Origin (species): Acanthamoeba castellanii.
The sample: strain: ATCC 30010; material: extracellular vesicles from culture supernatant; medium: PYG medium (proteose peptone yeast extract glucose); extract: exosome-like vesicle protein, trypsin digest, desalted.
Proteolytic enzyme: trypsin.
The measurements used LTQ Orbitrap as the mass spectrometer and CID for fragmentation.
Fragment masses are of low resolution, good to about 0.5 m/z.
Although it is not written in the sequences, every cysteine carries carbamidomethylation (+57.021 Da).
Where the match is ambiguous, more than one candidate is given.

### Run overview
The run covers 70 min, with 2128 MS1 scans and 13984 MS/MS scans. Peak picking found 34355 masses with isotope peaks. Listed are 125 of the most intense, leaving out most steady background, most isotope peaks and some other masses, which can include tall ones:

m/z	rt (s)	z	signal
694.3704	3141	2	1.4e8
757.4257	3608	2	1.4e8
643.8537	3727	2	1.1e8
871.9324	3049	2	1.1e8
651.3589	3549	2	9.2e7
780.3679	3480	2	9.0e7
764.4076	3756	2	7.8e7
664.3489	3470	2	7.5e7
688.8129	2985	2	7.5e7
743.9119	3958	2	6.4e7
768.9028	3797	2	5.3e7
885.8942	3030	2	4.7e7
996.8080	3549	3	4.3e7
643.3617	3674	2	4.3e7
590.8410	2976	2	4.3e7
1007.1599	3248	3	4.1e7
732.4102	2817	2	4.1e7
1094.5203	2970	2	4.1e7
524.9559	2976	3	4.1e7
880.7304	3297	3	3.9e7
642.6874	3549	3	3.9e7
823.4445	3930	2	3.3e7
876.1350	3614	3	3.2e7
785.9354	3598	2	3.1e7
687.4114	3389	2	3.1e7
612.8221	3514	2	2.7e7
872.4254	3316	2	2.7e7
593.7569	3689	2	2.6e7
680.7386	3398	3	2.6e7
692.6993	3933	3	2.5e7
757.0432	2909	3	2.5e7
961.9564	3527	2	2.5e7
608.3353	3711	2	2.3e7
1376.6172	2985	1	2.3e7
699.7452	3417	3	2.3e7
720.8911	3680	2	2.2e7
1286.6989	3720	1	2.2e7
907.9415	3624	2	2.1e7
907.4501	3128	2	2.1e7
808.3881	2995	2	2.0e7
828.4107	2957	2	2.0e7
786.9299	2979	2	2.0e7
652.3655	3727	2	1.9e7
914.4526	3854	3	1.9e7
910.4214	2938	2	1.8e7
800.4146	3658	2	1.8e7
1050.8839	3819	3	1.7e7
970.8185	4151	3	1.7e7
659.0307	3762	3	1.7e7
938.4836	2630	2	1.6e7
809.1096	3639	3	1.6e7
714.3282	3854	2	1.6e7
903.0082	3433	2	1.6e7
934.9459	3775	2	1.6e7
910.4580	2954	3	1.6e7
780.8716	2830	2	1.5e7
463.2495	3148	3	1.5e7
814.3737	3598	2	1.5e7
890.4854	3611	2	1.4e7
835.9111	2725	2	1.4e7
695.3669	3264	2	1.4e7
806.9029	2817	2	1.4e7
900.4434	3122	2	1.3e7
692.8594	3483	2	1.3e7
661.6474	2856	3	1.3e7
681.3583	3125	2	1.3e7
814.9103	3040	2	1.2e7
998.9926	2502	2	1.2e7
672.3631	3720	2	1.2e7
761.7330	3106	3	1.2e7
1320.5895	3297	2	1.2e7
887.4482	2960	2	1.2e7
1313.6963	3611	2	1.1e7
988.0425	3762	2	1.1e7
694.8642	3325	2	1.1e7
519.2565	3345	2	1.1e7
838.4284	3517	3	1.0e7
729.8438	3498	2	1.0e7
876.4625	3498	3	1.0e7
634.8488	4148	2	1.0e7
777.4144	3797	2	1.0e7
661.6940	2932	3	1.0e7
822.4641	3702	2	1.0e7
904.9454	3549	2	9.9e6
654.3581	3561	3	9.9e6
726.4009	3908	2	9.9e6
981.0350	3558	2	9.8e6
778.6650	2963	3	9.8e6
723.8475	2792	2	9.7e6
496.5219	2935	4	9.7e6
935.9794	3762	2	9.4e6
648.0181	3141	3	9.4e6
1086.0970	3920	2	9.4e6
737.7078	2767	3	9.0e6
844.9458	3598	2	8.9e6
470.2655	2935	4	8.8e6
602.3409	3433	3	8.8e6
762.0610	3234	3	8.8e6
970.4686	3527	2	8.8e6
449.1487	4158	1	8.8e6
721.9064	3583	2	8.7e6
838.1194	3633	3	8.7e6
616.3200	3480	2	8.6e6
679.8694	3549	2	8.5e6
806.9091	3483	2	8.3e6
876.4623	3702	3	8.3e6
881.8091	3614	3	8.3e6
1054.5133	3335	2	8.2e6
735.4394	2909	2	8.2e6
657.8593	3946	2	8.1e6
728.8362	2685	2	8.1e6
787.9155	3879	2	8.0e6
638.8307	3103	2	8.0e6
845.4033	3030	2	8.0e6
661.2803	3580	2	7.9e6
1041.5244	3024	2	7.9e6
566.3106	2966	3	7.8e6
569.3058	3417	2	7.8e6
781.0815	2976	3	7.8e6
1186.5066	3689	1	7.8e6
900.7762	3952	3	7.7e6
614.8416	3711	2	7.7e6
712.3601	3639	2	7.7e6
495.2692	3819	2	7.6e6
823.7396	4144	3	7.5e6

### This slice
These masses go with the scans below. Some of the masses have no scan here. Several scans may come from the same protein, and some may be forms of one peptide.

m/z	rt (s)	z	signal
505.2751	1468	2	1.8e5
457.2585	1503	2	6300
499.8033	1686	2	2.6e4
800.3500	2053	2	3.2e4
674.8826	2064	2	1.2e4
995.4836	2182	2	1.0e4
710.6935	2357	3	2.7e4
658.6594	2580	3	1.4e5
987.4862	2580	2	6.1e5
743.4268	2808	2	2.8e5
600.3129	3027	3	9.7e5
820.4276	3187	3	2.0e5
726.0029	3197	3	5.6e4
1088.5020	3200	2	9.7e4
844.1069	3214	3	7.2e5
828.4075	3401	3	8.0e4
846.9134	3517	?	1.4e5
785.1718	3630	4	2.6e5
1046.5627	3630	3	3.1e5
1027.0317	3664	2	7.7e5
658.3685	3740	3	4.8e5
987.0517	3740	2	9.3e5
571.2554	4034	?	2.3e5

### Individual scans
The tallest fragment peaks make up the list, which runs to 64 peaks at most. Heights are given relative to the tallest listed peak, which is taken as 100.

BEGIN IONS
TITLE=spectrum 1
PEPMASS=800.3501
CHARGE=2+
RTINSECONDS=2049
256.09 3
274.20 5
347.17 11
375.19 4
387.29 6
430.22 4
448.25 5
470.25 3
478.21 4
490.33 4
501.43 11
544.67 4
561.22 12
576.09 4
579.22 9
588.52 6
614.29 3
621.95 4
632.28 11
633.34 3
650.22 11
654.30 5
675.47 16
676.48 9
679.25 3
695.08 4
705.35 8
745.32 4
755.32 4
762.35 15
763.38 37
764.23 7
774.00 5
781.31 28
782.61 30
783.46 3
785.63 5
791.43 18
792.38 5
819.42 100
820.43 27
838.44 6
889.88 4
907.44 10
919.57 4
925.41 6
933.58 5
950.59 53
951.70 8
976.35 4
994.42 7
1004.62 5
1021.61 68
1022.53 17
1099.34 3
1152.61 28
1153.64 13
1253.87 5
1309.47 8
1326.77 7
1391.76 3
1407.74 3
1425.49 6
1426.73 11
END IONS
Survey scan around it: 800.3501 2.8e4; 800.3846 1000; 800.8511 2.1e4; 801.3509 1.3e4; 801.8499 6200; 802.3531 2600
Annotation:
| m/z | ion |
|---|---|
| 274.20 | y2 +VR |
| 387.29 | y3 +L |
| 501.43 | y4 +N |
| 588.52 | y5 +S |
| 675.47 | y6 +S |
| 762.35 | y7 +S |
| 819.42 | y8 +G |
| 950.59 | y9 +M |
| 1021.61 | y10 +A |
| 1152.61 | y11 +M |
| 347.17 | b3 +CDA |
| 448.25 | b4 +T |
| 579.22 | b5 +M |
| 650.22 | b6 +A |
| 781.31 | b7 +M |
| 838.44 | b8 +G |
| 925.41 | b9 +S |
| 1099.34 | b11 +SS |
| 1425.49 | b14 +NLV |
| 933.58 | y9-NH3 |
| 1004.62 | y10-NH3 |
| 430.22 | b4-H2O |
| 561.22 | b5-H2O |
| 632.28 | b6-H2O |
| 763.38 | b7-H2O |
| 907.44 | b9-H2O |
| 994.42 | b10-H2O |
| 1309.47 | b13-NH3 |
| 1407.74 | b14-H2O |
| 791.43 | parent-H2O^2 |
| 633.34 | b6-H2O 13C |
| 676.48 | y6 13C |
| 764.23 | b7-H2O 13C |
| 820.43 | y8 13C |
| 951.70 | y9 13C |
| 1022.53 | y10 13C |
| 1153.64 | y11 13C |
Rank 1: CDATMAMGSSSNLVR (confident)

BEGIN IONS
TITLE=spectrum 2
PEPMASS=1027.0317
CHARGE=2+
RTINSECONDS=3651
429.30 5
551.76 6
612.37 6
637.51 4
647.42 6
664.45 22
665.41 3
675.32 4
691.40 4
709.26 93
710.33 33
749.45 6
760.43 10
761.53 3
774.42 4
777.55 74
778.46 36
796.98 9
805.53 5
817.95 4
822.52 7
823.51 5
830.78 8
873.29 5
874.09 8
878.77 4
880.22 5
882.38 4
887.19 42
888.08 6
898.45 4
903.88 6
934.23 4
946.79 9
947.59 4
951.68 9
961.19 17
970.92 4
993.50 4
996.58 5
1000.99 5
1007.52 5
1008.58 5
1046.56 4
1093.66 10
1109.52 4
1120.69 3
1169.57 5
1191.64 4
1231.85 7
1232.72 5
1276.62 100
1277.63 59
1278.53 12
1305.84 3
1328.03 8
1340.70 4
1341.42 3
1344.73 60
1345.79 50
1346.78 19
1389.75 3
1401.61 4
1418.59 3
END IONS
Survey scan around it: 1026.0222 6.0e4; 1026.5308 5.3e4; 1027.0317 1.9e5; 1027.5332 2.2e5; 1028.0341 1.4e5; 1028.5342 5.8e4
Annotation:
| m/z | ion |
|---|---|
| 612.37 | y5 |
| 709.26 | y6 +P |
| 822.52 | y7 +L |
| 1007.52 | y9 +GQ |
| 1276.62 | y12 +PAT |
| 1389.75 | y13 +I |
| 664.45 | b5 |
| 777.55 | b6 +I |
| 1046.56 | b9 +PAT |
| 1231.85 | b11 +GQ |
| 1344.73 | b12 +L |
| 887.19 | b16^2 |
| 691.40 | y6-H2O |
| 647.42 | b5-NH3 |
| 760.43 | b6-NH3 |
| 951.68 | b17-H2O^2 |
| 749.45 | a6 |
| 665.41 | b5 13C |
| 710.33 | y6 13C |
| 761.53 | b6-NH3 13C |
| 778.46 | b6 13C |
| 1232.72 | b11 13C |
| 1277.63 | y12 13C |
| 1345.79 | b12 13C |
Rank 1: IHWNLIPATGQLPPAYFD (confident)

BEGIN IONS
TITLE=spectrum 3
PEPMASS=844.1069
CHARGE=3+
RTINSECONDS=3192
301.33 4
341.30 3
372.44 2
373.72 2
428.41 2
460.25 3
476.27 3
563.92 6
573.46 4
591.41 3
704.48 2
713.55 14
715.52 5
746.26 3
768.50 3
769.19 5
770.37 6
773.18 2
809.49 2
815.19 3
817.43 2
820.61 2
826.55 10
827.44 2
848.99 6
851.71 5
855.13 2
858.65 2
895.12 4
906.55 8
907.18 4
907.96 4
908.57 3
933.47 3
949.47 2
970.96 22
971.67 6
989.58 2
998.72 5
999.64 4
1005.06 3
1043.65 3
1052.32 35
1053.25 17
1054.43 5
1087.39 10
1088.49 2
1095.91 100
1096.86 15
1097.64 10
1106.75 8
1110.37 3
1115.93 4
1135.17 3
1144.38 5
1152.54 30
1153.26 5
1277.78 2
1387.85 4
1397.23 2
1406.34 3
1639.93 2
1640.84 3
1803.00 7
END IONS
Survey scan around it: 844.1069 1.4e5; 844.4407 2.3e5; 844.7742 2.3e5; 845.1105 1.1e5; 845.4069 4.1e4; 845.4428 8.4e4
Annotation:
| m/z | ion |
|---|---|
| 301.33 | y3 +PGK |
| 715.52 | y7 |
| 998.72 | y9 +PW |
| 563.92 | y10^2 +K |
| 970.96 | y18^2 |
| 1052.32 | y19^2 +Y |
| 1095.91 | y20^2 +S |
| 1152.54 | y21^2 +L |
| 341.30 | b4 |
| 428.41 | b5 +S |
| 591.41 | b6 +Y |
| 908.57 | b17^2 |
| 1115.93 | b21^2 |
| 573.46 | b6-H2O |
| 817.43 | b8-H2O |
| 1106.75 | b11 or b21-H2O^2 |
| 999.64 | y9 13C |
Rank 1: AGVLSYEDGVDAVQKPWPAFVPGK (fairly confident)

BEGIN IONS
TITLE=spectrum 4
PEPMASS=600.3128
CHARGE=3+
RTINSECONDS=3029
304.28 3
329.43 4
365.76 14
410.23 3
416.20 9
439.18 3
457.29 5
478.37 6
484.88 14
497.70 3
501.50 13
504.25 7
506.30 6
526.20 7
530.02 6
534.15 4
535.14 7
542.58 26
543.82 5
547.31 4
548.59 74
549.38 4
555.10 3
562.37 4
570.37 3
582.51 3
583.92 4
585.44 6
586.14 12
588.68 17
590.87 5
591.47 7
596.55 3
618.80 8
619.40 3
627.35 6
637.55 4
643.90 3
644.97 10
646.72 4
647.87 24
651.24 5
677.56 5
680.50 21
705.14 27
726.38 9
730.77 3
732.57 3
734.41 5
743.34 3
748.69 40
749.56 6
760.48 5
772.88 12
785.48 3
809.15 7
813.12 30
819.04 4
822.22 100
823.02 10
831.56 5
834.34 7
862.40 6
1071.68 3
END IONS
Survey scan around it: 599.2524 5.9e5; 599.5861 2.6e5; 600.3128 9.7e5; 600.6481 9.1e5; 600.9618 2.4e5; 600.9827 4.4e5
Annotation:
| m/z | ion |
|---|---|
| 365.76 | y6^2 |
| 590.87 | y10^2 |
| 705.14 | y12^2 +DI |
| 748.69 | y13^2 +S |
| 822.22 | y14^2 +F |
| 548.59 | y14^3 |
| 304.28 | b3 +GVF |
| 506.30 | b5 +SD |
| 619.40 | b6 +I |
| 583.92 | b11^2 |
| 627.35 | b12^2 +S |
| 416.20 | b8^2 or y7^2 |
| 484.88 | y8^2 or b9^2 |
| 813.12 | b15^2 or y14-H2O^2 |
Rank 1: GVFSDIIVHTPSQGWR (confident)

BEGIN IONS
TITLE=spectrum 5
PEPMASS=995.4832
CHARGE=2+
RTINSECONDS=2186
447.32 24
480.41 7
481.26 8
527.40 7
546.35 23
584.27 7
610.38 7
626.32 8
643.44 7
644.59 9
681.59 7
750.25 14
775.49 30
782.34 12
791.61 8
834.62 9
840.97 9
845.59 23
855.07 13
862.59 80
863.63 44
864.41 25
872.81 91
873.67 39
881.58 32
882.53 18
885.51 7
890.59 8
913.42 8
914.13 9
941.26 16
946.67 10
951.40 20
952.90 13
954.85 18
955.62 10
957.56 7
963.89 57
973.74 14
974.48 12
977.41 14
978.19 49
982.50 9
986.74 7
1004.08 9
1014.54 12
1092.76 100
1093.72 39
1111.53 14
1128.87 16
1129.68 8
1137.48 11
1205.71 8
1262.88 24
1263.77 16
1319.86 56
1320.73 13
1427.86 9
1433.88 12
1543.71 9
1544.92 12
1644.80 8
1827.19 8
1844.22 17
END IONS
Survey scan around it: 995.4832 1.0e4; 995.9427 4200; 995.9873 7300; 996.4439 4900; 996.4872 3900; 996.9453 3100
Annotation:
| m/z | ion |
|---|---|
| 447.32 | y4 |
| 546.35 | y5 +V |
| 775.49 | y7 +TQ |
| 862.59 | y8 +S |
| 1092.76 | y10 +TE |
| 1205.71 | y11 +L |
| 1262.88 | y12 +G |
| 1319.86 | y13 +G |
| 1433.88 | y14 +N |
| 872.81 | y16^2 +YM(+15.99) |
| 1128.87 | b10 |
| 1543.71 | b14 |
| 1644.80 | b15 +T |
| 1844.22 | b17 +QA |
| 845.59 | y8-NH3 |
| 973.74 | y9-H2O |
| 881.58 | b8-NH3 |
| 982.50 | b9-NH3 |
| 1111.53 | b10-NH3 |
| 1427.86 | b13-NH3 |
| 1827.19 | b17-NH3 |
| 643.44 | a5 |
| 986.74 | parent-H2O^2 |
| 863.63 | y8 13C |
| 882.53 | b8-NH3 13C |
| 1093.72 | y10 13C |
| 1129.68 | b10 13C |
| 1263.77 | y12 13C |
| 1320.73 | y13 13C |
Rank 1: VFYM(+15.99)NGGLTESTQVTQAK (confident)

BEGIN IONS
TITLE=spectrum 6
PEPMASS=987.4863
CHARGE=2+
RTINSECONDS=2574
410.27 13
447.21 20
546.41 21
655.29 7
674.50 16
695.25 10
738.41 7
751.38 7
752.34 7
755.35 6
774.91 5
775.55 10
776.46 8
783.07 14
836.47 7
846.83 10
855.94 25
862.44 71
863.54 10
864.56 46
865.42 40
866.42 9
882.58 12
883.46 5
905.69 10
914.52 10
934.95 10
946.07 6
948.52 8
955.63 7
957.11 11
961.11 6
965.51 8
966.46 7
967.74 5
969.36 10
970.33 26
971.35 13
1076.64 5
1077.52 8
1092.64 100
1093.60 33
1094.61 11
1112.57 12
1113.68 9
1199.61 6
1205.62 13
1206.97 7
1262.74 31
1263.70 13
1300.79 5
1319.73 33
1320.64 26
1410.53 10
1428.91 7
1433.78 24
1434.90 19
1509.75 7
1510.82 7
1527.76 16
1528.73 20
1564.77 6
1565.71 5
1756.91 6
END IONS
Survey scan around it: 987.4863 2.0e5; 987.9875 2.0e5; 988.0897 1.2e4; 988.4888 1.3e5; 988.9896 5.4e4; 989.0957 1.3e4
Relative to scan 5, the neutral mass is about 15.99 Da lighter. The peaks in common include scan 5's y5, y7, y8, y10, y11, y12, y13 and y14. Shifted by that mass: scan 5's b10 to 1112.57, b14 to 1527.76.
Annotation:
| m/z | ion |
|---|---|
| 447.21 | y4 |
| 546.41 | y5 +V |
| 674.50 | y6 +Q |
| 775.55 | y7 +T |
| 862.44 | y8 +S |
| 1092.64 | y10 +TE |
| 1205.62 | y11 +L |
| 1262.74 | y12 +G |
| 1319.73 | y13 +G |
| 1433.78 | y14 +N |
| 1564.77 | y15 +M |
| 783.07 | y15^2 |
| 410.27 | b3 +VFY |
| 655.29 | b5 +MN |
| 882.58 | b8 +GGL |
| 1112.57 | b10 +TE |
| 1199.61 | b11 +S |
| 1300.79 | b12 +T |
| 1527.76 | b14 +QV |
| 1756.91 | b16 +TQ |
| 695.25 | b6-NH3 |
| 751.38 | b7-H2O |
| 752.34 | b7-NH3 |
| 965.51 | b9-H2O |
| 1509.75 | b14-H2O |
| 955.63 | a9 |
| 864.56 | y16^2 or b8-H2O |
| 863.54 | y8 13C |
| 883.46 | b8 13C |
| 1093.60 | y10 13C |
| 1113.68 | b10 13C |
| 1263.70 | y12 13C |
| 1320.64 | y13 13C |
| 1434.90 | y14 13C |
| 1565.71 | y15 13C |
Rank 1: VFYMNGGLTESTQVTQAK (confident)

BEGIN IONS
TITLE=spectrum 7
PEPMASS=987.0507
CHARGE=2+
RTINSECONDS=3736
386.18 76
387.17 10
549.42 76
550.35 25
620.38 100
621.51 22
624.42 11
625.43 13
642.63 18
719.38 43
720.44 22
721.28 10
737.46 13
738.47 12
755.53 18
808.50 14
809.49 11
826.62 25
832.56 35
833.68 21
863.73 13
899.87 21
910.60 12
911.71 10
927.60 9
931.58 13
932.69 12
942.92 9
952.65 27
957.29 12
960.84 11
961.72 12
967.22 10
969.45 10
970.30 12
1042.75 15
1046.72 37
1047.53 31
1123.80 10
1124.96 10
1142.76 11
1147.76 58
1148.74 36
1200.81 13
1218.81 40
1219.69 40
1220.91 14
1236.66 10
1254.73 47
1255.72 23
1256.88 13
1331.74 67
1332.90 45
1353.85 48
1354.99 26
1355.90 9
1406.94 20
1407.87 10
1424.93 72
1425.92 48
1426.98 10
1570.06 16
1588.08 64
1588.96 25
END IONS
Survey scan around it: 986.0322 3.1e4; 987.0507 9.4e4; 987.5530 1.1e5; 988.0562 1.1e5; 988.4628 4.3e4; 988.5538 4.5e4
Annotation:
| m/z | ion |
|---|---|
| 386.18 | y4 |
| 549.42 | y5 +Y |
| 620.38 | y6 +A |
| 719.38 | y7 +V |
| 832.56 | y8 +L |
| 931.58 | y9 +V |
| 1046.72 | y10 +D |
| 1147.76 | y11 +T |
| 1218.81 | y12 +A |
| 1331.74 | y13 +L |
| 755.53 | b7 |
| 826.62 | b8 +A |
| 927.60 | b9 +T |
| 1042.75 | b10 +D |
| 1254.73 | b12 +VL |
| 1353.85 | b13 +V |
| 1424.93 | b14 +A |
| 1588.08 | b15 +Y |
| 624.42 | b6-H2O |
| 625.43 | b6-NH3 |
| 737.46 | b7-H2O |
| 808.50 | b8-H2O |
| 910.60 | b9-NH3 |
| 1406.94 | b14-H2O |
| 387.17 | y4 13C |
| 550.35 | y5 13C |
| 621.51 | y6 13C |
| 720.44 | y7 13C |
| 833.68 | y8 13C |
| 1047.53 | y10 13C |
| 1148.74 | y11 13C |
| 1255.72 | b12 13C |
| 1332.90 | y13 13C |
| 1354.99 | b13 13C |
| 1425.92 | b14 13C |
| 1588.96 | b15 13C |
Rank 1: TELAQVLATDVLVAYPAAK (confident)

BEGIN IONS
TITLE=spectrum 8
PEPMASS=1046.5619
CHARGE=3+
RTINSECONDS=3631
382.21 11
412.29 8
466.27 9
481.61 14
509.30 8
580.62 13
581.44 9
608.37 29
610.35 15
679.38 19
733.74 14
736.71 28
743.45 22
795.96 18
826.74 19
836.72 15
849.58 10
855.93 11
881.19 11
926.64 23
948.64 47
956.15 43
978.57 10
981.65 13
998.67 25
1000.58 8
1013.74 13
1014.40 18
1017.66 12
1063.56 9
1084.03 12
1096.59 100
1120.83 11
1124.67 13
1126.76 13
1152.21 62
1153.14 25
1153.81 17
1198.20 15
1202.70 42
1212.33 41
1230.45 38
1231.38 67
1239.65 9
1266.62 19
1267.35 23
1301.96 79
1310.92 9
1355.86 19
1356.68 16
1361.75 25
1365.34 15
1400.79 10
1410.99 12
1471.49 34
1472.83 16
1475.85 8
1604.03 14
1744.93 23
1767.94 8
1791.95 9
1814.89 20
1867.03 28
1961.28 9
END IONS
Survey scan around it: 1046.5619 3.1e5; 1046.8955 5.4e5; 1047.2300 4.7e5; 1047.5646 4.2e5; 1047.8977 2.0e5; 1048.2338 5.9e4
Relative to scan 3, this peptide measures about 607.36 Da heavier. Shared peaks include scan 3's y9 and y21^2. Shifted by that mass, divided by the ion's charge: that scan's b4 to 948.64 (b10 here), b17^2 to 1212.33 (b23^2 here).
Annotation:
| m/z | ion |
|---|---|
| 998.67 | y9 |
| 1126.76 | y10 +K |
| 1152.21 | y21^2 |
| 1230.45 | y23^2 +GV |
| 1365.34 | y26^2 +QAA |
| 1471.49 | y28^2 +VL |
| 1013.74 | y29^3 +P |
| 608.37 | b6 |
| 679.38 | b7 +A |
| 948.64 | b10 +GVL |
| 1212.33 | b23^2 |
| 382.21 | y4-H2O |
| 1017.66 | b11-H2O |
| 981.65 | y9-NH3 or y28^3 |
Rank 1: VPVLQAAGVLSYEDGVDAVQKPWPAFVPGK (fairly confident)

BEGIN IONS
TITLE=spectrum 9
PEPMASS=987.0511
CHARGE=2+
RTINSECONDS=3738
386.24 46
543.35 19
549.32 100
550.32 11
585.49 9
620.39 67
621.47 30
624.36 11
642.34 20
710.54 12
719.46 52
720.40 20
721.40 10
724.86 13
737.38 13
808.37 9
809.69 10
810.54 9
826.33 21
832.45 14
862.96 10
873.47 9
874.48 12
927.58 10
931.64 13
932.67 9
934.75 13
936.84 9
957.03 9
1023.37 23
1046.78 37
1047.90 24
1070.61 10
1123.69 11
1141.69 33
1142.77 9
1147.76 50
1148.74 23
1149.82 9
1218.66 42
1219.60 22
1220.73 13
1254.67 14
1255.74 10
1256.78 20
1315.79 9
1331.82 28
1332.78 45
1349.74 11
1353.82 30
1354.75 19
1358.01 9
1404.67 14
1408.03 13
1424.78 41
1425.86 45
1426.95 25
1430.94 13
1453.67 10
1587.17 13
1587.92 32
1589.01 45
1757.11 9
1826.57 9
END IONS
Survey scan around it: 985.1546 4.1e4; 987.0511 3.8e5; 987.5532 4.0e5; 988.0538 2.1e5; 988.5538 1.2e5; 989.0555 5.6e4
The same precursor as scan 7 and at about the same time. Shared peaks include scan 7's y6, y7, y8, y9, y10, y11, y12 and y13.
Annotation:
| m/z | ion |
|---|---|
| 386.24 | y4 |
| 549.32 | y5 +Y |
| 620.39 | y6 +A |
| 719.46 | y7 +V |
| 832.45 | y8 +L |
| 931.64 | y9 +V |
| 1046.78 | y10 +D |
| 1147.76 | y11 +T |
| 1218.66 | y12 +A |
| 1331.82 | y13 +L |
| 1430.94 | y14 +V |
| 936.84 | y18^2 |
| 543.35 | b5 |
| 642.34 | b6 +V |
| 927.58 | b9 +LAT |
| 1141.69 | b11 +DV |
| 1254.67 | b12 +L |
| 1353.82 | b13 +V |
| 1424.78 | b14 +A |
| 1587.92 | b15 +Y |
| 624.36 | b6-H2O |
| 737.38 | b7-H2O |
| 1123.69 | b11-H2O |
| 550.32 | y5 13C |
| 621.47 | y6 13C |
| 720.40 | y7 13C |
| 932.67 | y9 13C |
| 1047.90 | y10 13C |
| 1142.77 | b11 13C |
| 1148.74 | y11 13C |
| 1219.60 | y12 13C |
| 1255.74 | b12 13C |
| 1354.75 | b13 13C |
| 1425.86 | b14 13C |
Rank 1: TELAQVLATDVLVAYPAAK (confident)

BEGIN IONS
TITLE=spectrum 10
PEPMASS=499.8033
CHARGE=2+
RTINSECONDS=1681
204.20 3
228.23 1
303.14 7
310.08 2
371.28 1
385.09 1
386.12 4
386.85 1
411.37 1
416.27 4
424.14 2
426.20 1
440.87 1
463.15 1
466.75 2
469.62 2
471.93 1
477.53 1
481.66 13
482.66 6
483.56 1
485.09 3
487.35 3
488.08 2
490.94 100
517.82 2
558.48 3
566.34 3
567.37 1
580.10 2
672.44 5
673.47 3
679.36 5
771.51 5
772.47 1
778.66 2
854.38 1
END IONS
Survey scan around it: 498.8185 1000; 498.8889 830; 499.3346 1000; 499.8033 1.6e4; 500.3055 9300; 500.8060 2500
Annotation:
| m/z | ion |
|---|---|
| 204.20 | y2 +GK |
| 303.14 | y3 +V |
| 416.27 | y4 +I |
| 487.35 | y5 +A |
| 558.48 | y6 +A |
| 672.44 | y7 +N |
| 771.51 | y8 +V |
| 310.08 | b3-NH3 |
| 424.14 | b4-NH3 |
| 566.34 | b6-NH3 |
| 679.36 | b7-NH3 |
| 490.94 | parent-H2O^2 |
| 567.37 | b6-NH3 13C |
| 673.47 | y7 13C |
| 772.47 | y8 13C |
Rank 1: QVVNAAIVGK (confident)

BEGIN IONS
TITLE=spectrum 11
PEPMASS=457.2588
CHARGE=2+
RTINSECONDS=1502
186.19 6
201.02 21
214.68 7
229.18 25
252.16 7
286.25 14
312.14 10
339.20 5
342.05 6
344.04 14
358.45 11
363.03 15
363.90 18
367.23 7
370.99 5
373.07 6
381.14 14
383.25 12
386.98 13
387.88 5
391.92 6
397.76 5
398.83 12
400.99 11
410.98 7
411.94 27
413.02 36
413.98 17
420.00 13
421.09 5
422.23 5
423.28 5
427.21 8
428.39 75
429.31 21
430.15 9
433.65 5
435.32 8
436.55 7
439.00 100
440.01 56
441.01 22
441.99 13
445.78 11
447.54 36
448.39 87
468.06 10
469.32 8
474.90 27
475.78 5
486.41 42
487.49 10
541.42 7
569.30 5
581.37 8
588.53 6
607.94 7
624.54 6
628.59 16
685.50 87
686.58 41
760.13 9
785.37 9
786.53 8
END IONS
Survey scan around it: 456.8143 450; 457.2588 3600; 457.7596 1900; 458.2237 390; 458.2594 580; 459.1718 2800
Annotation:
| m/z | ion |
|---|---|
| 428.39 | y4 |
| 541.42 | y5 +I |
| 628.59 | y6 +S |
| 685.50 | y7 +G |
| 229.18 | b2 +VE |
| 286.25 | b3 +G |
| 486.41 | b5 +SI |
| 448.39 | parent-H2O^2 |
| 429.31 | y4 13C |
| 487.49 | b5 13C |
| 686.58 | y7 13C |
Rank 1: VEGSIPVGR (tentative)

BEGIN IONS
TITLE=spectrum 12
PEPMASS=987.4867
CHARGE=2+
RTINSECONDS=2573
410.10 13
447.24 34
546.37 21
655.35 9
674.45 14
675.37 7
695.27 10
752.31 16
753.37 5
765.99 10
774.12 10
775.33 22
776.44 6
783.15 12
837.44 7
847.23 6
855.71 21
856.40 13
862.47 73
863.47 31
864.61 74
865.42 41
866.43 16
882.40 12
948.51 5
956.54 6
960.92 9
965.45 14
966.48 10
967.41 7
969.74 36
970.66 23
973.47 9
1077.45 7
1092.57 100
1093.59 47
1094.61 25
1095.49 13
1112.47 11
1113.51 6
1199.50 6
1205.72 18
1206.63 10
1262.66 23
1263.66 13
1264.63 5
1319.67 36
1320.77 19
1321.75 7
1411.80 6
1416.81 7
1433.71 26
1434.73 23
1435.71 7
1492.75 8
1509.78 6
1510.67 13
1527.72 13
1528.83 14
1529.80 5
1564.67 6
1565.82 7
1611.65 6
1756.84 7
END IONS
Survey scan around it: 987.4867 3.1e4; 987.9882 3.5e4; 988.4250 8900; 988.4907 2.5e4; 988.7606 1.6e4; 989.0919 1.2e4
Same precursor as scan 6 and at about the same time. The peaks in common include scan 6's y8, y10, y11, y12, y13, y14, y15 and y15^2.
Annotation:
| m/z | ion |
|---|---|
| 447.24 | y4 |
| 546.37 | y5 +V |
| 674.45 | y6 +Q |
| 775.33 | y7 +T |
| 862.47 | y8 +S |
| 1092.57 | y10 +TE |
| 1205.72 | y11 +L |
| 1262.66 | y12 +G |
| 1319.67 | y13 +G |
| 1433.71 | y14 +N |
| 1564.67 | y15 +M |
| 783.15 | y15^2 |
| 864.61 | y16^2 +Y |
| 410.10 | b3 +VFY |
| 655.35 | b5 +MN |
| 882.40 | b8 +GGL |
| 1112.47 | b10 +TE |
| 1199.50 | b11 +S |
| 1527.72 | b14 +TQV |
| 1756.84 | b16 +TQ |
| 973.47 | y9-H2O |
| 1416.81 | y14-NH3 |
| 774.12 | y15-H2O^2 |
| 695.27 | b6-NH3 |
| 752.31 | b7-NH3 |
| 965.45 | b9-H2O |
| 1509.78 | b14-H2O |
| 1510.67 | b14-NH3 |
| 1611.65 | b15-NH3 |
| 675.37 | y6 13C |
| 753.37 | b7-NH3 13C |
| 776.44 | y7 13C |
| 863.47 | y8 13C |
| 1093.59 | y10 13C |
| 1113.51 | b10 13C |
| 1206.63 | y11 13C |
| 1263.66 | y12 13C |
| 1320.77 | y13 13C |
| 1434.73 | y14 13C |
| 1528.83 | b14 13C |
| 1565.82 | y15 13C |
Rank 1: VFYMNGGLTESTQVTQAK (confident)

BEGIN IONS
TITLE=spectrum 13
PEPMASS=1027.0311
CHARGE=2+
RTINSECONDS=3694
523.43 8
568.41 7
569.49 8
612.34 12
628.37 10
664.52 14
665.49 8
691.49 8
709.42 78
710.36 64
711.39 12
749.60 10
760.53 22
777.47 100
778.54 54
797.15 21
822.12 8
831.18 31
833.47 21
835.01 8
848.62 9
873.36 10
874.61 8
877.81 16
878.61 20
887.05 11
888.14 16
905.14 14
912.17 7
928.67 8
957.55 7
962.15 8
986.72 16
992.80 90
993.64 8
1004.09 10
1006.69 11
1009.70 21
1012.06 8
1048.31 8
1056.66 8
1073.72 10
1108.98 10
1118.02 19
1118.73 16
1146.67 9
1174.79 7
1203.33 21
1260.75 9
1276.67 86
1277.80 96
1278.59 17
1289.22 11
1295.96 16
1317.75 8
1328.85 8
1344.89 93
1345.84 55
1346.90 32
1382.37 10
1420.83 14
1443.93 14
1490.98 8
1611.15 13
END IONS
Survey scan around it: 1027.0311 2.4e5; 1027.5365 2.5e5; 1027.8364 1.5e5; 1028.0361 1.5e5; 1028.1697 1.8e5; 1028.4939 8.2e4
Same precursor as scan 2. Recurring here: scan 2's b5, b6, b12, b16^2, y5, y6 and y12.
Annotation:
| m/z | ion |
|---|---|
| 612.34 | y5 |
| 709.42 | y6 +P |
| 1276.67 | y12 |
| 664.52 | b5 |
| 777.47 | b6 +I |
| 874.61 | b7 +P |
| 1344.89 | b12 |
| 887.05 | b16^2 |
| 691.49 | y6-H2O |
| 760.53 | b6-NH3 |
| 928.67 | b8-NH3 |
| 523.43 | a4 |
| 749.60 | a6 |
| 778.54 | b6 13C |
| 1345.84 | b12 13C |
Rank 1: IHWNLIPATGQLPPAYFD (confident)

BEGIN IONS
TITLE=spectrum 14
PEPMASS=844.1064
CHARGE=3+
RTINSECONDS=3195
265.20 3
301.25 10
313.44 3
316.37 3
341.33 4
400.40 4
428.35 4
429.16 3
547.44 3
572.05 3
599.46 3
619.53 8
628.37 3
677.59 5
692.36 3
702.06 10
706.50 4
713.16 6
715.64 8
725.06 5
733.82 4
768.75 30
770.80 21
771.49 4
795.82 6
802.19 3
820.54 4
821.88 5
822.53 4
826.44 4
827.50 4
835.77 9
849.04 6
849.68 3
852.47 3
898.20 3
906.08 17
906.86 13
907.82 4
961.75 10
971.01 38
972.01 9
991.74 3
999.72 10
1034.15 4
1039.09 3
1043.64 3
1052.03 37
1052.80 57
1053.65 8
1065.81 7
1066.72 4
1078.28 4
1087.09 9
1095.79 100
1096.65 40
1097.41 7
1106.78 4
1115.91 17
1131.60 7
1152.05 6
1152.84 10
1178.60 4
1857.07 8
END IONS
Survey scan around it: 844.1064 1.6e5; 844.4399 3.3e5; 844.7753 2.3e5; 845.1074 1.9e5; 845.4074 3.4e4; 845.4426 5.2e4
Same precursor as scan 3 and at about the same time. Shared peaks include that scan's b4, b5, b21^2, y3, y7, y19^2 and y20^2.
Annotation:
| m/z | ion |
|---|---|
| 301.25 | y3 +PGK |
| 400.40 | y4 +V |
| 715.64 | y7 +PAF |
| 677.59 | y12^2 |
| 713.16 | y13^2 +A |
| 770.80 | y14^2 +D |
| 906.08 | y17^2 +DGV |
| 1052.03 | y19^2 +YE |
| 702.06 | y19^3 |
| 1095.79 | y20^2 +S |
| 768.75 | y21^3 +L |
| 341.33 | b4 |
| 428.35 | b5 +S |
| 835.77 | b8 +YED |
| 991.74 | b10 +GV |
| 1115.91 | b21^2 |
| 961.75 | y18-H2O^2 |
| 313.44 | a4 |
Rank 1: AGVLSYEDGVDAVQKPWPAFVPGK (confident)

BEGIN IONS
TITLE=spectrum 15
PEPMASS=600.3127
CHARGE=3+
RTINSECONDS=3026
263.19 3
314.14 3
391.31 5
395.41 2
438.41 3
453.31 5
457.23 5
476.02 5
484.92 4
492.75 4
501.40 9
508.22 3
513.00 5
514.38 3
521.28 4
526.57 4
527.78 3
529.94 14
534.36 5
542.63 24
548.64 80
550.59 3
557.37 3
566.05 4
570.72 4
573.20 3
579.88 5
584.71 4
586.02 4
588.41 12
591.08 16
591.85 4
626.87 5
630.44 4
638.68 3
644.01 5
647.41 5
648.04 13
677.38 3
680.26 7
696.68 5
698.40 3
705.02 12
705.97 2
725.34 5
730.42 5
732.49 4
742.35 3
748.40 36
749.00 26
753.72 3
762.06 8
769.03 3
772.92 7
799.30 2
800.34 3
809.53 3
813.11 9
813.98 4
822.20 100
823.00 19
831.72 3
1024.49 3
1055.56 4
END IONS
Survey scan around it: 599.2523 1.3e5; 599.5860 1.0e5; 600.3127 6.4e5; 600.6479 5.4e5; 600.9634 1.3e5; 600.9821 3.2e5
The same precursor as scan 4 and at about the same time. Shared peaks include scan 4's y10^2, y12^2, y13^2, y14^2 and y14^3.
Annotation:
| m/z | ion |
|---|---|
| 730.42 | y6 |
| 534.36 | y9^2 +VHT |
| 591.08 | y10^2 +I |
| 647.41 | y11^2 +I |
| 705.02 | y12^2 +D |
| 748.40 | y13^2 +S |
| 822.20 | y14^2 +F |
| 548.64 | y14^3 |
| 391.31 | b4 |
| 732.49 | b7 +DII |
| 813.11 | b15^2 or y14-H2O^2 |
Rank 1: GVFSDIIVHTPSQGWR (confident)

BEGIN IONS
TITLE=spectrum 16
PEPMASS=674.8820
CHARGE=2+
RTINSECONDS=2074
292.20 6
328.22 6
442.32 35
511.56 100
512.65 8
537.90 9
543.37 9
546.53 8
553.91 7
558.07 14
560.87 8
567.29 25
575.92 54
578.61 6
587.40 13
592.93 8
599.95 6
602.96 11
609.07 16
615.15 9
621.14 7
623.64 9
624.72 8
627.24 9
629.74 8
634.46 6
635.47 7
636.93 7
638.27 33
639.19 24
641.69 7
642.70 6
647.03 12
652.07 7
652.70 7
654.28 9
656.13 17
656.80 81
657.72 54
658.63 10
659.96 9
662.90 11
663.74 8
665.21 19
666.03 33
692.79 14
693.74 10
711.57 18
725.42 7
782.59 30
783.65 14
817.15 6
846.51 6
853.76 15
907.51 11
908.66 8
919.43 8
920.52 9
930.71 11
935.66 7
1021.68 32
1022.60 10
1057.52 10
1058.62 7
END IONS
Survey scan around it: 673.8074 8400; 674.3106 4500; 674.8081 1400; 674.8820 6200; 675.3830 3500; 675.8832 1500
Annotation:
| m/z | ion |
|---|---|
| 442.32 | y4 |
| 638.27 | y6 +PV |
| 725.42 | y7 +S |
| 782.59 | y8 +G |
| 853.76 | y9 +A |
| 1021.68 | y11 +PA |
| 511.56 | y11^2 |
| 575.92 | y12^2 +E |
| 567.29 | b6 |
| 711.57 | b8 +GS |
| 907.51 | b10 +PV |
| 666.03 | parent-H2O^2 |
| 783.65 | y8 13C |
| 908.66 | b10 13C |
| 1022.60 | y11 13C |
Rank 1: VVEPAAGSPVPLGR (confident)

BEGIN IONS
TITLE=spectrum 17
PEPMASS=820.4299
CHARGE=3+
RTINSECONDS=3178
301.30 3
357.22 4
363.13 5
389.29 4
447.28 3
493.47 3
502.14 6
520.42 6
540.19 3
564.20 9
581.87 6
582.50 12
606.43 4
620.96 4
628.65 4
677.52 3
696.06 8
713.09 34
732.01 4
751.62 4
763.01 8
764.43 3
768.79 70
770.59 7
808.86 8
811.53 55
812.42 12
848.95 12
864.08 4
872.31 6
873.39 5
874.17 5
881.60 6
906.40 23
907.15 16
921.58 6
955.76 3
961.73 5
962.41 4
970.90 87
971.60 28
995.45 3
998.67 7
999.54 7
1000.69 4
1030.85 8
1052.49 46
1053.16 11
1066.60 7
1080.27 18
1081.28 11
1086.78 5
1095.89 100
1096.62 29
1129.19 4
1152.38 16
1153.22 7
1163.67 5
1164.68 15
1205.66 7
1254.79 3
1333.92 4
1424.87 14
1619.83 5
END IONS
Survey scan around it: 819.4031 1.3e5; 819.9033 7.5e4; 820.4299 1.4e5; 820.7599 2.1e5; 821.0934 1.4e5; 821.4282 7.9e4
Against scan 14, this peptide measures about 71.03 Da lighter. Shared peaks include scan 14's y3, y12^2, y13^2, y14^2, y17^2, y19^2, y20^2 and y21^3. Shifted by that mass, divided by the ion's charge: scan 14's b5 to 357.22 (b4 here), b8 to 764.43 (b7 here), b21^2 to 1080.27 (b20^2 here).
Annotation:
| m/z | ion |
|---|---|
| 301.30 | y3 +PGK |
| 998.67 | y9 |
| 564.20 | y10^2 +K |
| 1254.79 | y11 +Q |
| 677.52 | y12^2 +V |
| 1424.87 | y13 +A |
| 713.09 | y13^2 |
| 770.59 | y14^2 +D |
| 848.95 | y16^2 +GV |
| 906.40 | y17^2 +D |
| 970.90 | y18^2 +E |
| 1052.49 | y19^2 +Y |
| 1095.89 | y20^2 +S |
| 1152.38 | y21^2 +L |
| 768.79 | y21^3 |
| 357.22 | b4 |
| 520.42 | b5 +Y |
| 764.43 | b7 +ED |
| 1205.66 | b12 |
| 921.58 | b17^2 |
| 1030.85 | b19^2 +AF |
| 1080.27 | b20^2 +V |
| 864.08 | b16-H2O^2 |
Rank 1: GVLSYEDGVDAVQKPWPAFVPGK (fairly confident)

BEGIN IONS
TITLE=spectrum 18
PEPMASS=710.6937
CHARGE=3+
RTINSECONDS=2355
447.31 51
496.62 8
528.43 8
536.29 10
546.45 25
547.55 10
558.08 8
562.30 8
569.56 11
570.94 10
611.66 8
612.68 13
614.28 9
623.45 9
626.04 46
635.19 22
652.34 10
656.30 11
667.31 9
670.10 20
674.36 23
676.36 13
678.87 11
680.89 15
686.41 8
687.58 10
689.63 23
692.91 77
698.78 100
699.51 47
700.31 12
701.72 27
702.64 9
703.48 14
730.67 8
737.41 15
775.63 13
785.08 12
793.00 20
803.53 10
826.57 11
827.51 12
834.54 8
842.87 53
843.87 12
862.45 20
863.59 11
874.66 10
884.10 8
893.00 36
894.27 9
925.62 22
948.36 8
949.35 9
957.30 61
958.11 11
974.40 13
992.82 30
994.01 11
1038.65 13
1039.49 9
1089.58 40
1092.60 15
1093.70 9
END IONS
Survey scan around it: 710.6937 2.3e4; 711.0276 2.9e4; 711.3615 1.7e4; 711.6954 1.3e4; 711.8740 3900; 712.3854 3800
Against scan 12, this peptide measures about 156.10 Da heavier. Shared peaks include scan 12's y4, y5, y6, y7, y8 and y10. Shifted by that mass: that scan's b8 to 1038.65 (b9 here).
Annotation:
| m/z | ion |
|---|---|
| 447.31 | y4 |
| 546.45 | y5 +V |
| 674.36 | y6 +Q |
| 775.63 | y7 +T |
| 862.45 | y8 +S |
| 496.62 | y9^2 +E |
| 1092.60 | y10 +T |
| 925.62 | b8 |
| 1038.65 | b9 +L |
| 635.19 | b11^2 +TE |
| 793.00 | b14^2 +STQ |
| 842.87 | b15^2 +V |
| 893.00 | b16^2 +T |
| 957.30 | b17^2 +Q |
| 992.82 | b18^2 +A |
| 626.04 | b11-H2O^2 |
| 884.10 | b16-H2O^2 |
| 547.55 | y5 13C |
| 863.59 | y8 13C |
| 1039.49 | b9 13C |
| 1093.70 | y10 13C |
Rank 1: RVFYMNGGLTESTQVTQAK (confident)

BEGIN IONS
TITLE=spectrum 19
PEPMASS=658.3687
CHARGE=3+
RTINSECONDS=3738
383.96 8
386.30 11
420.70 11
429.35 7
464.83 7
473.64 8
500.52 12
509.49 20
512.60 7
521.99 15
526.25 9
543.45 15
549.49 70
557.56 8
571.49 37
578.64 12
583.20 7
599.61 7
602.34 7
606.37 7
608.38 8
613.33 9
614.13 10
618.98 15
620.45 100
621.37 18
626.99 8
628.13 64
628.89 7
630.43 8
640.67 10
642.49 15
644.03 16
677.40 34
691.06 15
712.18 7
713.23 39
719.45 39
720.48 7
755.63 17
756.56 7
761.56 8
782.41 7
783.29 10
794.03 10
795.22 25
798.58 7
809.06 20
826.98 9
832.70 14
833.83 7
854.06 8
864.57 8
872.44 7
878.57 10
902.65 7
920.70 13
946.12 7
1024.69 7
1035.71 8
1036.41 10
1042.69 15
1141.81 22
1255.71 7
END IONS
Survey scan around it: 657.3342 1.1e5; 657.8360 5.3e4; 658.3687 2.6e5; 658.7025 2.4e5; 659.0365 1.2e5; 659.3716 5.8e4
The same neutral mass as scan 7, at another charge and at about the same time. Recurring here: scan 7's b7, b10, y4, y5, y6, y7 and y8.
Annotation:
| m/z | ion |
|---|---|
| 386.30 | y4 |
| 549.49 | y5 +Y |
| 620.45 | y6 +A |
| 719.45 | y7 +V |
| 832.70 | y8 +L |
| 872.44 | y17^2 |
| 543.45 | b5 |
| 642.49 | b6 +V |
| 755.63 | b7 +L |
| 1042.69 | b10 +ATD |
| 521.99 | b10^2 |
| 1141.81 | b11 +V |
| 571.49 | b11^2 |
| 628.13 | b12^2 +L |
| 677.40 | b13^2 +V |
| 713.23 | b14^2 +A |
| 878.57 | b17^2 +YPA |
| 1024.69 | b10-H2O |
| 618.98 | b12-H2O^2 |
| 798.58 | a8 |
| 621.37 | y6 13C |
| 720.48 | y7 13C |
| 756.56 | b7 13C |
| 833.83 | y8 13C |
Rank 1: TELAQVLATDVLVAYPAAK (confident)

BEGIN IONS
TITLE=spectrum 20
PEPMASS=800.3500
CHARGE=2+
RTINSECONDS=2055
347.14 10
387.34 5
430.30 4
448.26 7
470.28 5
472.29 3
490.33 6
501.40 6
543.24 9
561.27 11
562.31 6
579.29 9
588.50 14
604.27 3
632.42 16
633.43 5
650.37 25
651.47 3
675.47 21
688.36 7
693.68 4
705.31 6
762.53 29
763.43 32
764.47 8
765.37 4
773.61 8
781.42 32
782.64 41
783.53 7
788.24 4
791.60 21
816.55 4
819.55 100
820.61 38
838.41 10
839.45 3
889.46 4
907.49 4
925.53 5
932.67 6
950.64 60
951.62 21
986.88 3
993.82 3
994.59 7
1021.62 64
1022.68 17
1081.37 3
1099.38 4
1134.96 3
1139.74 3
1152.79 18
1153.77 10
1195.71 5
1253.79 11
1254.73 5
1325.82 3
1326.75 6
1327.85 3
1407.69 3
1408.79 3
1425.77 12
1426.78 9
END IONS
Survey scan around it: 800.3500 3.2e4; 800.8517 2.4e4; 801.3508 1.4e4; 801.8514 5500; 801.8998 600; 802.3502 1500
Same precursor as scan 1 and at about the same time. Recurring here: that scan's y4, y5, y6, y7, y8, y9, y10 and y11.
Annotation:
| m/z | ion |
|---|---|
| 387.34 | y3 +LVR |
| 501.40 | y4 +N |
| 588.50 | y5 +S |
| 675.47 | y6 +S |
| 762.53 | y7 +S |
| 819.55 | y8 +G |
| 950.64 | y9 +M |
| 1021.62 | y10 +A |
| 1152.79 | y11 +M |
| 1253.79 | y12 +T |
| 347.14 | b3 +CDA |
| 448.26 | b4 +T |
| 579.29 | b5 +M |
| 650.37 | b6 +A |
| 781.42 | b7 +M |
| 838.41 | b8 +G |
| 925.53 | b9 +S |
| 1099.38 | b11 +SS |
| 1326.75 | b13 +NL |
| 1425.77 | b14 +V |
| 932.67 | y9-H2O |
| 430.30 | b4-H2O |
| 561.27 | b5-H2O |
| 632.42 | b6-H2O |
| 763.43 | b7-H2O |
| 907.49 | b9-H2O |
| 994.59 | b10-H2O |
| 1407.69 | b14-H2O |
| 1408.79 | b14-NH3 |
| 791.60 | parent-H2O^2 |
| 633.43 | b6-H2O 13C |
| 651.47 | b6 13C |
| 764.47 | b7-H2O 13C |
| 820.61 | y8 13C |
| 839.45 | b8 13C |
| 951.62 | y9 13C |
| 1022.68 | y10 13C |
| 1153.77 | y11 13C |
| 1254.73 | y12 13C |
| 1327.85 | b13 13C |
| 1426.78 | b14 13C |
Rank 1: CDATMAMGSSSNLVR (confident)

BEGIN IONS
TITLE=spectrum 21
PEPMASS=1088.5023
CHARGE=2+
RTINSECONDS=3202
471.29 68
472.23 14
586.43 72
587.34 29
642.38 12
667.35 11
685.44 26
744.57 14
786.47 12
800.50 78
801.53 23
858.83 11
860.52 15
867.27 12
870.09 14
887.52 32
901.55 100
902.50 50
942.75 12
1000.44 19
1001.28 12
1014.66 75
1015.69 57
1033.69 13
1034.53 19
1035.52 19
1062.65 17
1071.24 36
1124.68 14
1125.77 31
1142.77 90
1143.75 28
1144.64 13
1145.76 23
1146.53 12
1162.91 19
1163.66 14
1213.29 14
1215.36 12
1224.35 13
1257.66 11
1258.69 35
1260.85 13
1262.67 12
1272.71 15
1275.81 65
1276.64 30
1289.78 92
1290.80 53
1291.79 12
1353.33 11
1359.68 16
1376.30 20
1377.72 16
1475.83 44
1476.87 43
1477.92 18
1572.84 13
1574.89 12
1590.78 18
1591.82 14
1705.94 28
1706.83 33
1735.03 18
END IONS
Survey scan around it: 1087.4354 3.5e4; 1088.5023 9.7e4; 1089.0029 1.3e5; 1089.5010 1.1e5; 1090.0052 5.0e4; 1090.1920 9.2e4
Annotation:
| m/z | ion |
|---|---|
| 471.29 | y5 |
| 586.43 | y6 +D |
| 685.44 | y7 +V |
| 800.50 | y8 +D |
| 901.55 | y9 +T |
| 1014.66 | y10 +L |
| 1142.77 | y11 +Q |
| 1289.78 | y12 +F |
| 1475.83 | y13 +W |
| 867.27 | y15^2 +QE |
| 887.52 | b7 |
| 1034.53 | b8 +F |
| 1275.81 | b10 +QL |
| 1590.78 | b13 +TDV |
| 1705.94 | b14 +D |
| 1124.68 | y11-H2O |
| 1272.71 | y12-NH3 |
| 1257.66 | b10-H2O |
| 1258.69 | b10-NH3 |
| 1359.68 | b11-NH3 |
| 1572.84 | b13-H2O |
| 472.23 | y5 13C |
| 587.34 | y6 13C |
| 801.53 | y8 13C |
| 902.50 | y9 13C |
| 1015.69 | y10 13C |
| 1143.75 | y11 13C |
| 1276.64 | b10 13C |
| 1290.80 | y12 13C |
| 1476.87 | y13 13C |
| 1591.82 | b13 13C |
| 1706.83 | b14 13C |
Rank 1: NVDDQEWFQLTDVDGPAAR (confident)

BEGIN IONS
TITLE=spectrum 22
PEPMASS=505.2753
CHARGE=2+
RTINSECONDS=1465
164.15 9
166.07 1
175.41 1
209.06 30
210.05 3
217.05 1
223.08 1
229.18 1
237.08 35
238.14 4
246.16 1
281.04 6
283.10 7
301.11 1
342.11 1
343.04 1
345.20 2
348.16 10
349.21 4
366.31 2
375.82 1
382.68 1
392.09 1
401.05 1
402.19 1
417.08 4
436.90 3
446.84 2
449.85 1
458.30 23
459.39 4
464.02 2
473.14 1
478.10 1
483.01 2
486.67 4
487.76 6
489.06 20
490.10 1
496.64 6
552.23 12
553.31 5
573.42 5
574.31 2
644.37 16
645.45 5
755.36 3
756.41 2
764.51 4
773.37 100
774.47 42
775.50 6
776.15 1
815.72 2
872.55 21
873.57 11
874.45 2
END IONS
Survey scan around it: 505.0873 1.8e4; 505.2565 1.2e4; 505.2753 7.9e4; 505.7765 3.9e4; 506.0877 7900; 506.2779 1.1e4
Annotation:
| m/z | ion |
|---|---|
| 458.30 | y4 |
| 573.42 | y5 +D |
| 644.37 | y6 +A |
| 773.37 | y7 +E |
| 872.55 | y8 +V |
| 436.90 | y8^2 |
| 237.08 | b2 +HV |
| 552.23 | b5 +EAD |
| 764.51 | b7 +LV |
| 755.36 | y7-H2O |
| 348.16 | b3-H2O |
| 209.06 | a2 |
| 459.39 | y4 13C |
| 553.31 | b5 13C |
| 574.31 | y5 13C |
| 645.45 | y6 13C |
| 774.47 | y7 13C |
| 873.57 | y8 13C |
Rank 1: HVEADLVAR (confident)

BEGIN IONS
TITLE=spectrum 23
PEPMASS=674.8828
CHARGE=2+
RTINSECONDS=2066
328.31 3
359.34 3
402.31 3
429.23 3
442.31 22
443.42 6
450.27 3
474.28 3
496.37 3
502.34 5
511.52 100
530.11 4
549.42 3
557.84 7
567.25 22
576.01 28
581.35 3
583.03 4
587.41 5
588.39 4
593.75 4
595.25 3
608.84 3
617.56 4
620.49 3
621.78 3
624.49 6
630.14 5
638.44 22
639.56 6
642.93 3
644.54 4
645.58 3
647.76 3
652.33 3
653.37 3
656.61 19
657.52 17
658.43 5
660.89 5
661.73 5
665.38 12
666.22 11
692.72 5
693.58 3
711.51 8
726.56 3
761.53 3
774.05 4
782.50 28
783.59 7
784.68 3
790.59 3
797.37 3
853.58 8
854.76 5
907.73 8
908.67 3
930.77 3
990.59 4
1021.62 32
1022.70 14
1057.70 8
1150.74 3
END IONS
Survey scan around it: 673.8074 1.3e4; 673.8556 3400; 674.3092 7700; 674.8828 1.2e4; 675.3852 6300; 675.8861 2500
The same precursor as scan 16 and at about the same time. The peaks in common include scan 16's b8, y4, y6, y8, y9, y11, y11^2 and y12^2.
Annotation:
| m/z | ion |
|---|---|
| 442.31 | y4 |
| 638.44 | y6 +PV |
| 782.50 | y8 +GS |
| 853.58 | y9 +A |
| 1021.62 | y11 +PA |
| 511.52 | y11^2 |
| 1150.74 | y12 +E |
| 576.01 | y12^2 |
| 496.37 | b5 |
| 567.25 | b6 +A |
| 624.49 | b7 +G |
| 711.51 | b8 +S |
| 620.49 | y6-H2O |
| 549.42 | b6-H2O |
| 443.42 | y4 13C |
| 639.56 | y6 13C |
| 783.59 | y8 13C |
| 854.76 | y9 13C |
| 1022.70 | y11 13C |
Rank 1: VVEPAAGSPVPLGR (confident)

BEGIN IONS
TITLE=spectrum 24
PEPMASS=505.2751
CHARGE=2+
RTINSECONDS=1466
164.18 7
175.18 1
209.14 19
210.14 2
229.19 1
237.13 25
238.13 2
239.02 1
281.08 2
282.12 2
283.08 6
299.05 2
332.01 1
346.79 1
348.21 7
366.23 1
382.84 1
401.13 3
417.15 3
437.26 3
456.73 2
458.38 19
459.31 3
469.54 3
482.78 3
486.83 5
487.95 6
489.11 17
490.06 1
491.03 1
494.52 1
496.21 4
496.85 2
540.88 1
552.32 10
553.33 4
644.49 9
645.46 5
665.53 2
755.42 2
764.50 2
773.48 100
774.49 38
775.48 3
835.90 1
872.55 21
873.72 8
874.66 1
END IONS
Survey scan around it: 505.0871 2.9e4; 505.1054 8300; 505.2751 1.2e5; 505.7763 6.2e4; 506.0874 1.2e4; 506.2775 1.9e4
Same precursor as scan 22 and at about the same time. Recurring here: scan 22's b2, b5, b7, y4, y6, y7 and y8.
Annotation:
| m/z | ion |
|---|---|
| 175.18 | y1 +R |
| 458.38 | y4 +LVA |
| 644.49 | y6 +AD |
| 773.48 | y7 +E |
| 872.55 | y8 +V |
| 237.13 | b2 +HV |
| 437.26 | b4 +EA |
| 552.32 | b5 +D |
| 764.50 | b7 +LV |
| 348.21 | b3-H2O |
| 209.14 | a2 |
| 459.31 | y4 13C |
| 553.33 | b5 13C |
| 774.49 | y7 13C |
| 873.72 | y8 13C |
Rank 1: HVEADLVAR (confident)

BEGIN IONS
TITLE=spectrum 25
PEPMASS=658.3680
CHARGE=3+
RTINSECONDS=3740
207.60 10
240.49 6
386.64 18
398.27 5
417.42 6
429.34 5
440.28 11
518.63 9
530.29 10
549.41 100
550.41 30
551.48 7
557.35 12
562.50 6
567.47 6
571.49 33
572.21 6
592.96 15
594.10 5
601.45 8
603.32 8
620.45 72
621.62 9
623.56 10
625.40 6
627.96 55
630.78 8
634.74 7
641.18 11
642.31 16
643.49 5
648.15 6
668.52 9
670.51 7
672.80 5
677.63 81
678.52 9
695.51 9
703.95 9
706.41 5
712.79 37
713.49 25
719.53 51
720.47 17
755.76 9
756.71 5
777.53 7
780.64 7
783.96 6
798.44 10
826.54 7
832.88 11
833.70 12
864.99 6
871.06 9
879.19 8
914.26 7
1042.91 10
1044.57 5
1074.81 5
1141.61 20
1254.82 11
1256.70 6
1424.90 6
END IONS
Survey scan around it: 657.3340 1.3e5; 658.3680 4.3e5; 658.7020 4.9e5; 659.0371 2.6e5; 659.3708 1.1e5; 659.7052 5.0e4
The same precursor as scan 19 and at about the same time. Recurring here: that scan's b11, b11^2, b12^2, b13^2, b14^2, y5, y6 and y7.
Annotation:
| m/z | ion |
|---|---|
| 549.41 | y5 |
| 620.45 | y6 +A |
| 719.53 | y7 +V |
| 642.31 | b6 |
| 755.76 | b7 +L |
| 826.54 | b8 +A |
| 1141.61 | b11 +TDV |
| 571.49 | b11^2 |
| 1254.82 | b12 +L |
| 627.96 | b12^2 |
| 677.63 | b13^2 +V |
| 1424.90 | b14 +A |
| 712.79 | b14^2 |
| 914.26 | b18^2 |
| 625.40 | b6-NH3 |
| 562.50 | b11-H2O^2 |
| 668.52 | b13-H2O^2 |
| 703.95 | b14-H2O^2 |
| 550.41 | y5 13C |
| 621.62 | y6 13C |
| 643.49 | b6 13C |
| 720.47 | y7 13C |
| 756.71 | b7 13C |
Rank 1: TELAQVLATDVLVAYPAAK (confident)

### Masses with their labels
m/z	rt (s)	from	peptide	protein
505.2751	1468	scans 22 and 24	HVEADLVAR	Kelch repeat-containing protein (L8H3E5)
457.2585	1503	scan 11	VEGSIPVGR (uncertain)	Kelch repeat-containing protein (L8H3E5), if the peptide is right
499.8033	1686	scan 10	QVVNAAIVGK	Kelch repeat-containing protein (L8H3E5)
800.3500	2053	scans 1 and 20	CDATMAMGSSSNLVR	Kelch repeat-containing protein (L8H3E5)
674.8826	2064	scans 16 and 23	VVEPAAGSPVPLGR	Kelch repeat-containing protein (L8H3E5)
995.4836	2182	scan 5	VFYM(+15.99)NGGLTESTQVTQAK	Kelch repeat-containing protein (L8H3E5)
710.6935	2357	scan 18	RVFYMNGGLTESTQVTQAK	Kelch repeat-containing protein (L8H3E5)
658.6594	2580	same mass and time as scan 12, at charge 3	VFYMNGGLTESTQVTQAK	Kelch repeat-containing protein (L8H3E5)
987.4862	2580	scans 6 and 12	VFYMNGGLTESTQVTQAK	Kelch repeat-containing protein (L8H3E5)
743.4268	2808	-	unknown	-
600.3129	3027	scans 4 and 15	GVFSDIIVHTPSQGWR	Kelch repeat-containing protein (L8H3E5)
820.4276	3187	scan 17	GVLSYEDGVDAVQKPWPAFVPGK	Kelch repeat-containing protein (L8H3E5)
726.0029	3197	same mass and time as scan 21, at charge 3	NVDDQEWFQLTDVDGPAAR	Kelch repeat-containing protein (L8H3E5)
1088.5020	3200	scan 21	NVDDQEWFQLTDVDGPAAR	Kelch repeat-containing protein (L8H3E5)
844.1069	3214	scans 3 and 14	AGVLSYEDGVDAVQKPWPAFVPGK	Kelch repeat-containing protein (L8H3E5)
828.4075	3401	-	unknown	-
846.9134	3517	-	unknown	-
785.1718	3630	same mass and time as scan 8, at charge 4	VPVLQAAGVLSYEDGVDAVQKPWPAFVPGK	Kelch repeat-containing protein (L8H3E5)
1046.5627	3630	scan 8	VPVLQAAGVLSYEDGVDAVQKPWPAFVPGK	Kelch repeat-containing protein (L8H3E5)
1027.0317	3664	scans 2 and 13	IHWNLIPATGQLPPAYFD	Kelch repeat-containing protein (L8H3E5)
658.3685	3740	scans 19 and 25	TELAQVLATDVLVAYPAAK	Kelch repeat-containing protein (L8H3E5)
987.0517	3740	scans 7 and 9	TELAQVLATDVLVAYPAAK	Kelch repeat-containing protein (L8H3E5)
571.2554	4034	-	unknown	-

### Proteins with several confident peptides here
- Scans 1, 2, 3, 4, 5, 6, 7, 8, 9, 10, 12, 13, 14, 15, 16, 17, 18, 19, 20, 21, 22, 23, 24 and 25: 13 peptides of Kelch repeat-containing protein (ACA1_233440, L8H3E5). These scans cover residues 108-126, 181-190, 216-245, 266-283, 293-311, 320-353, 397-405 and 442-471 of its 650 residues. Scan 11 may belong here too.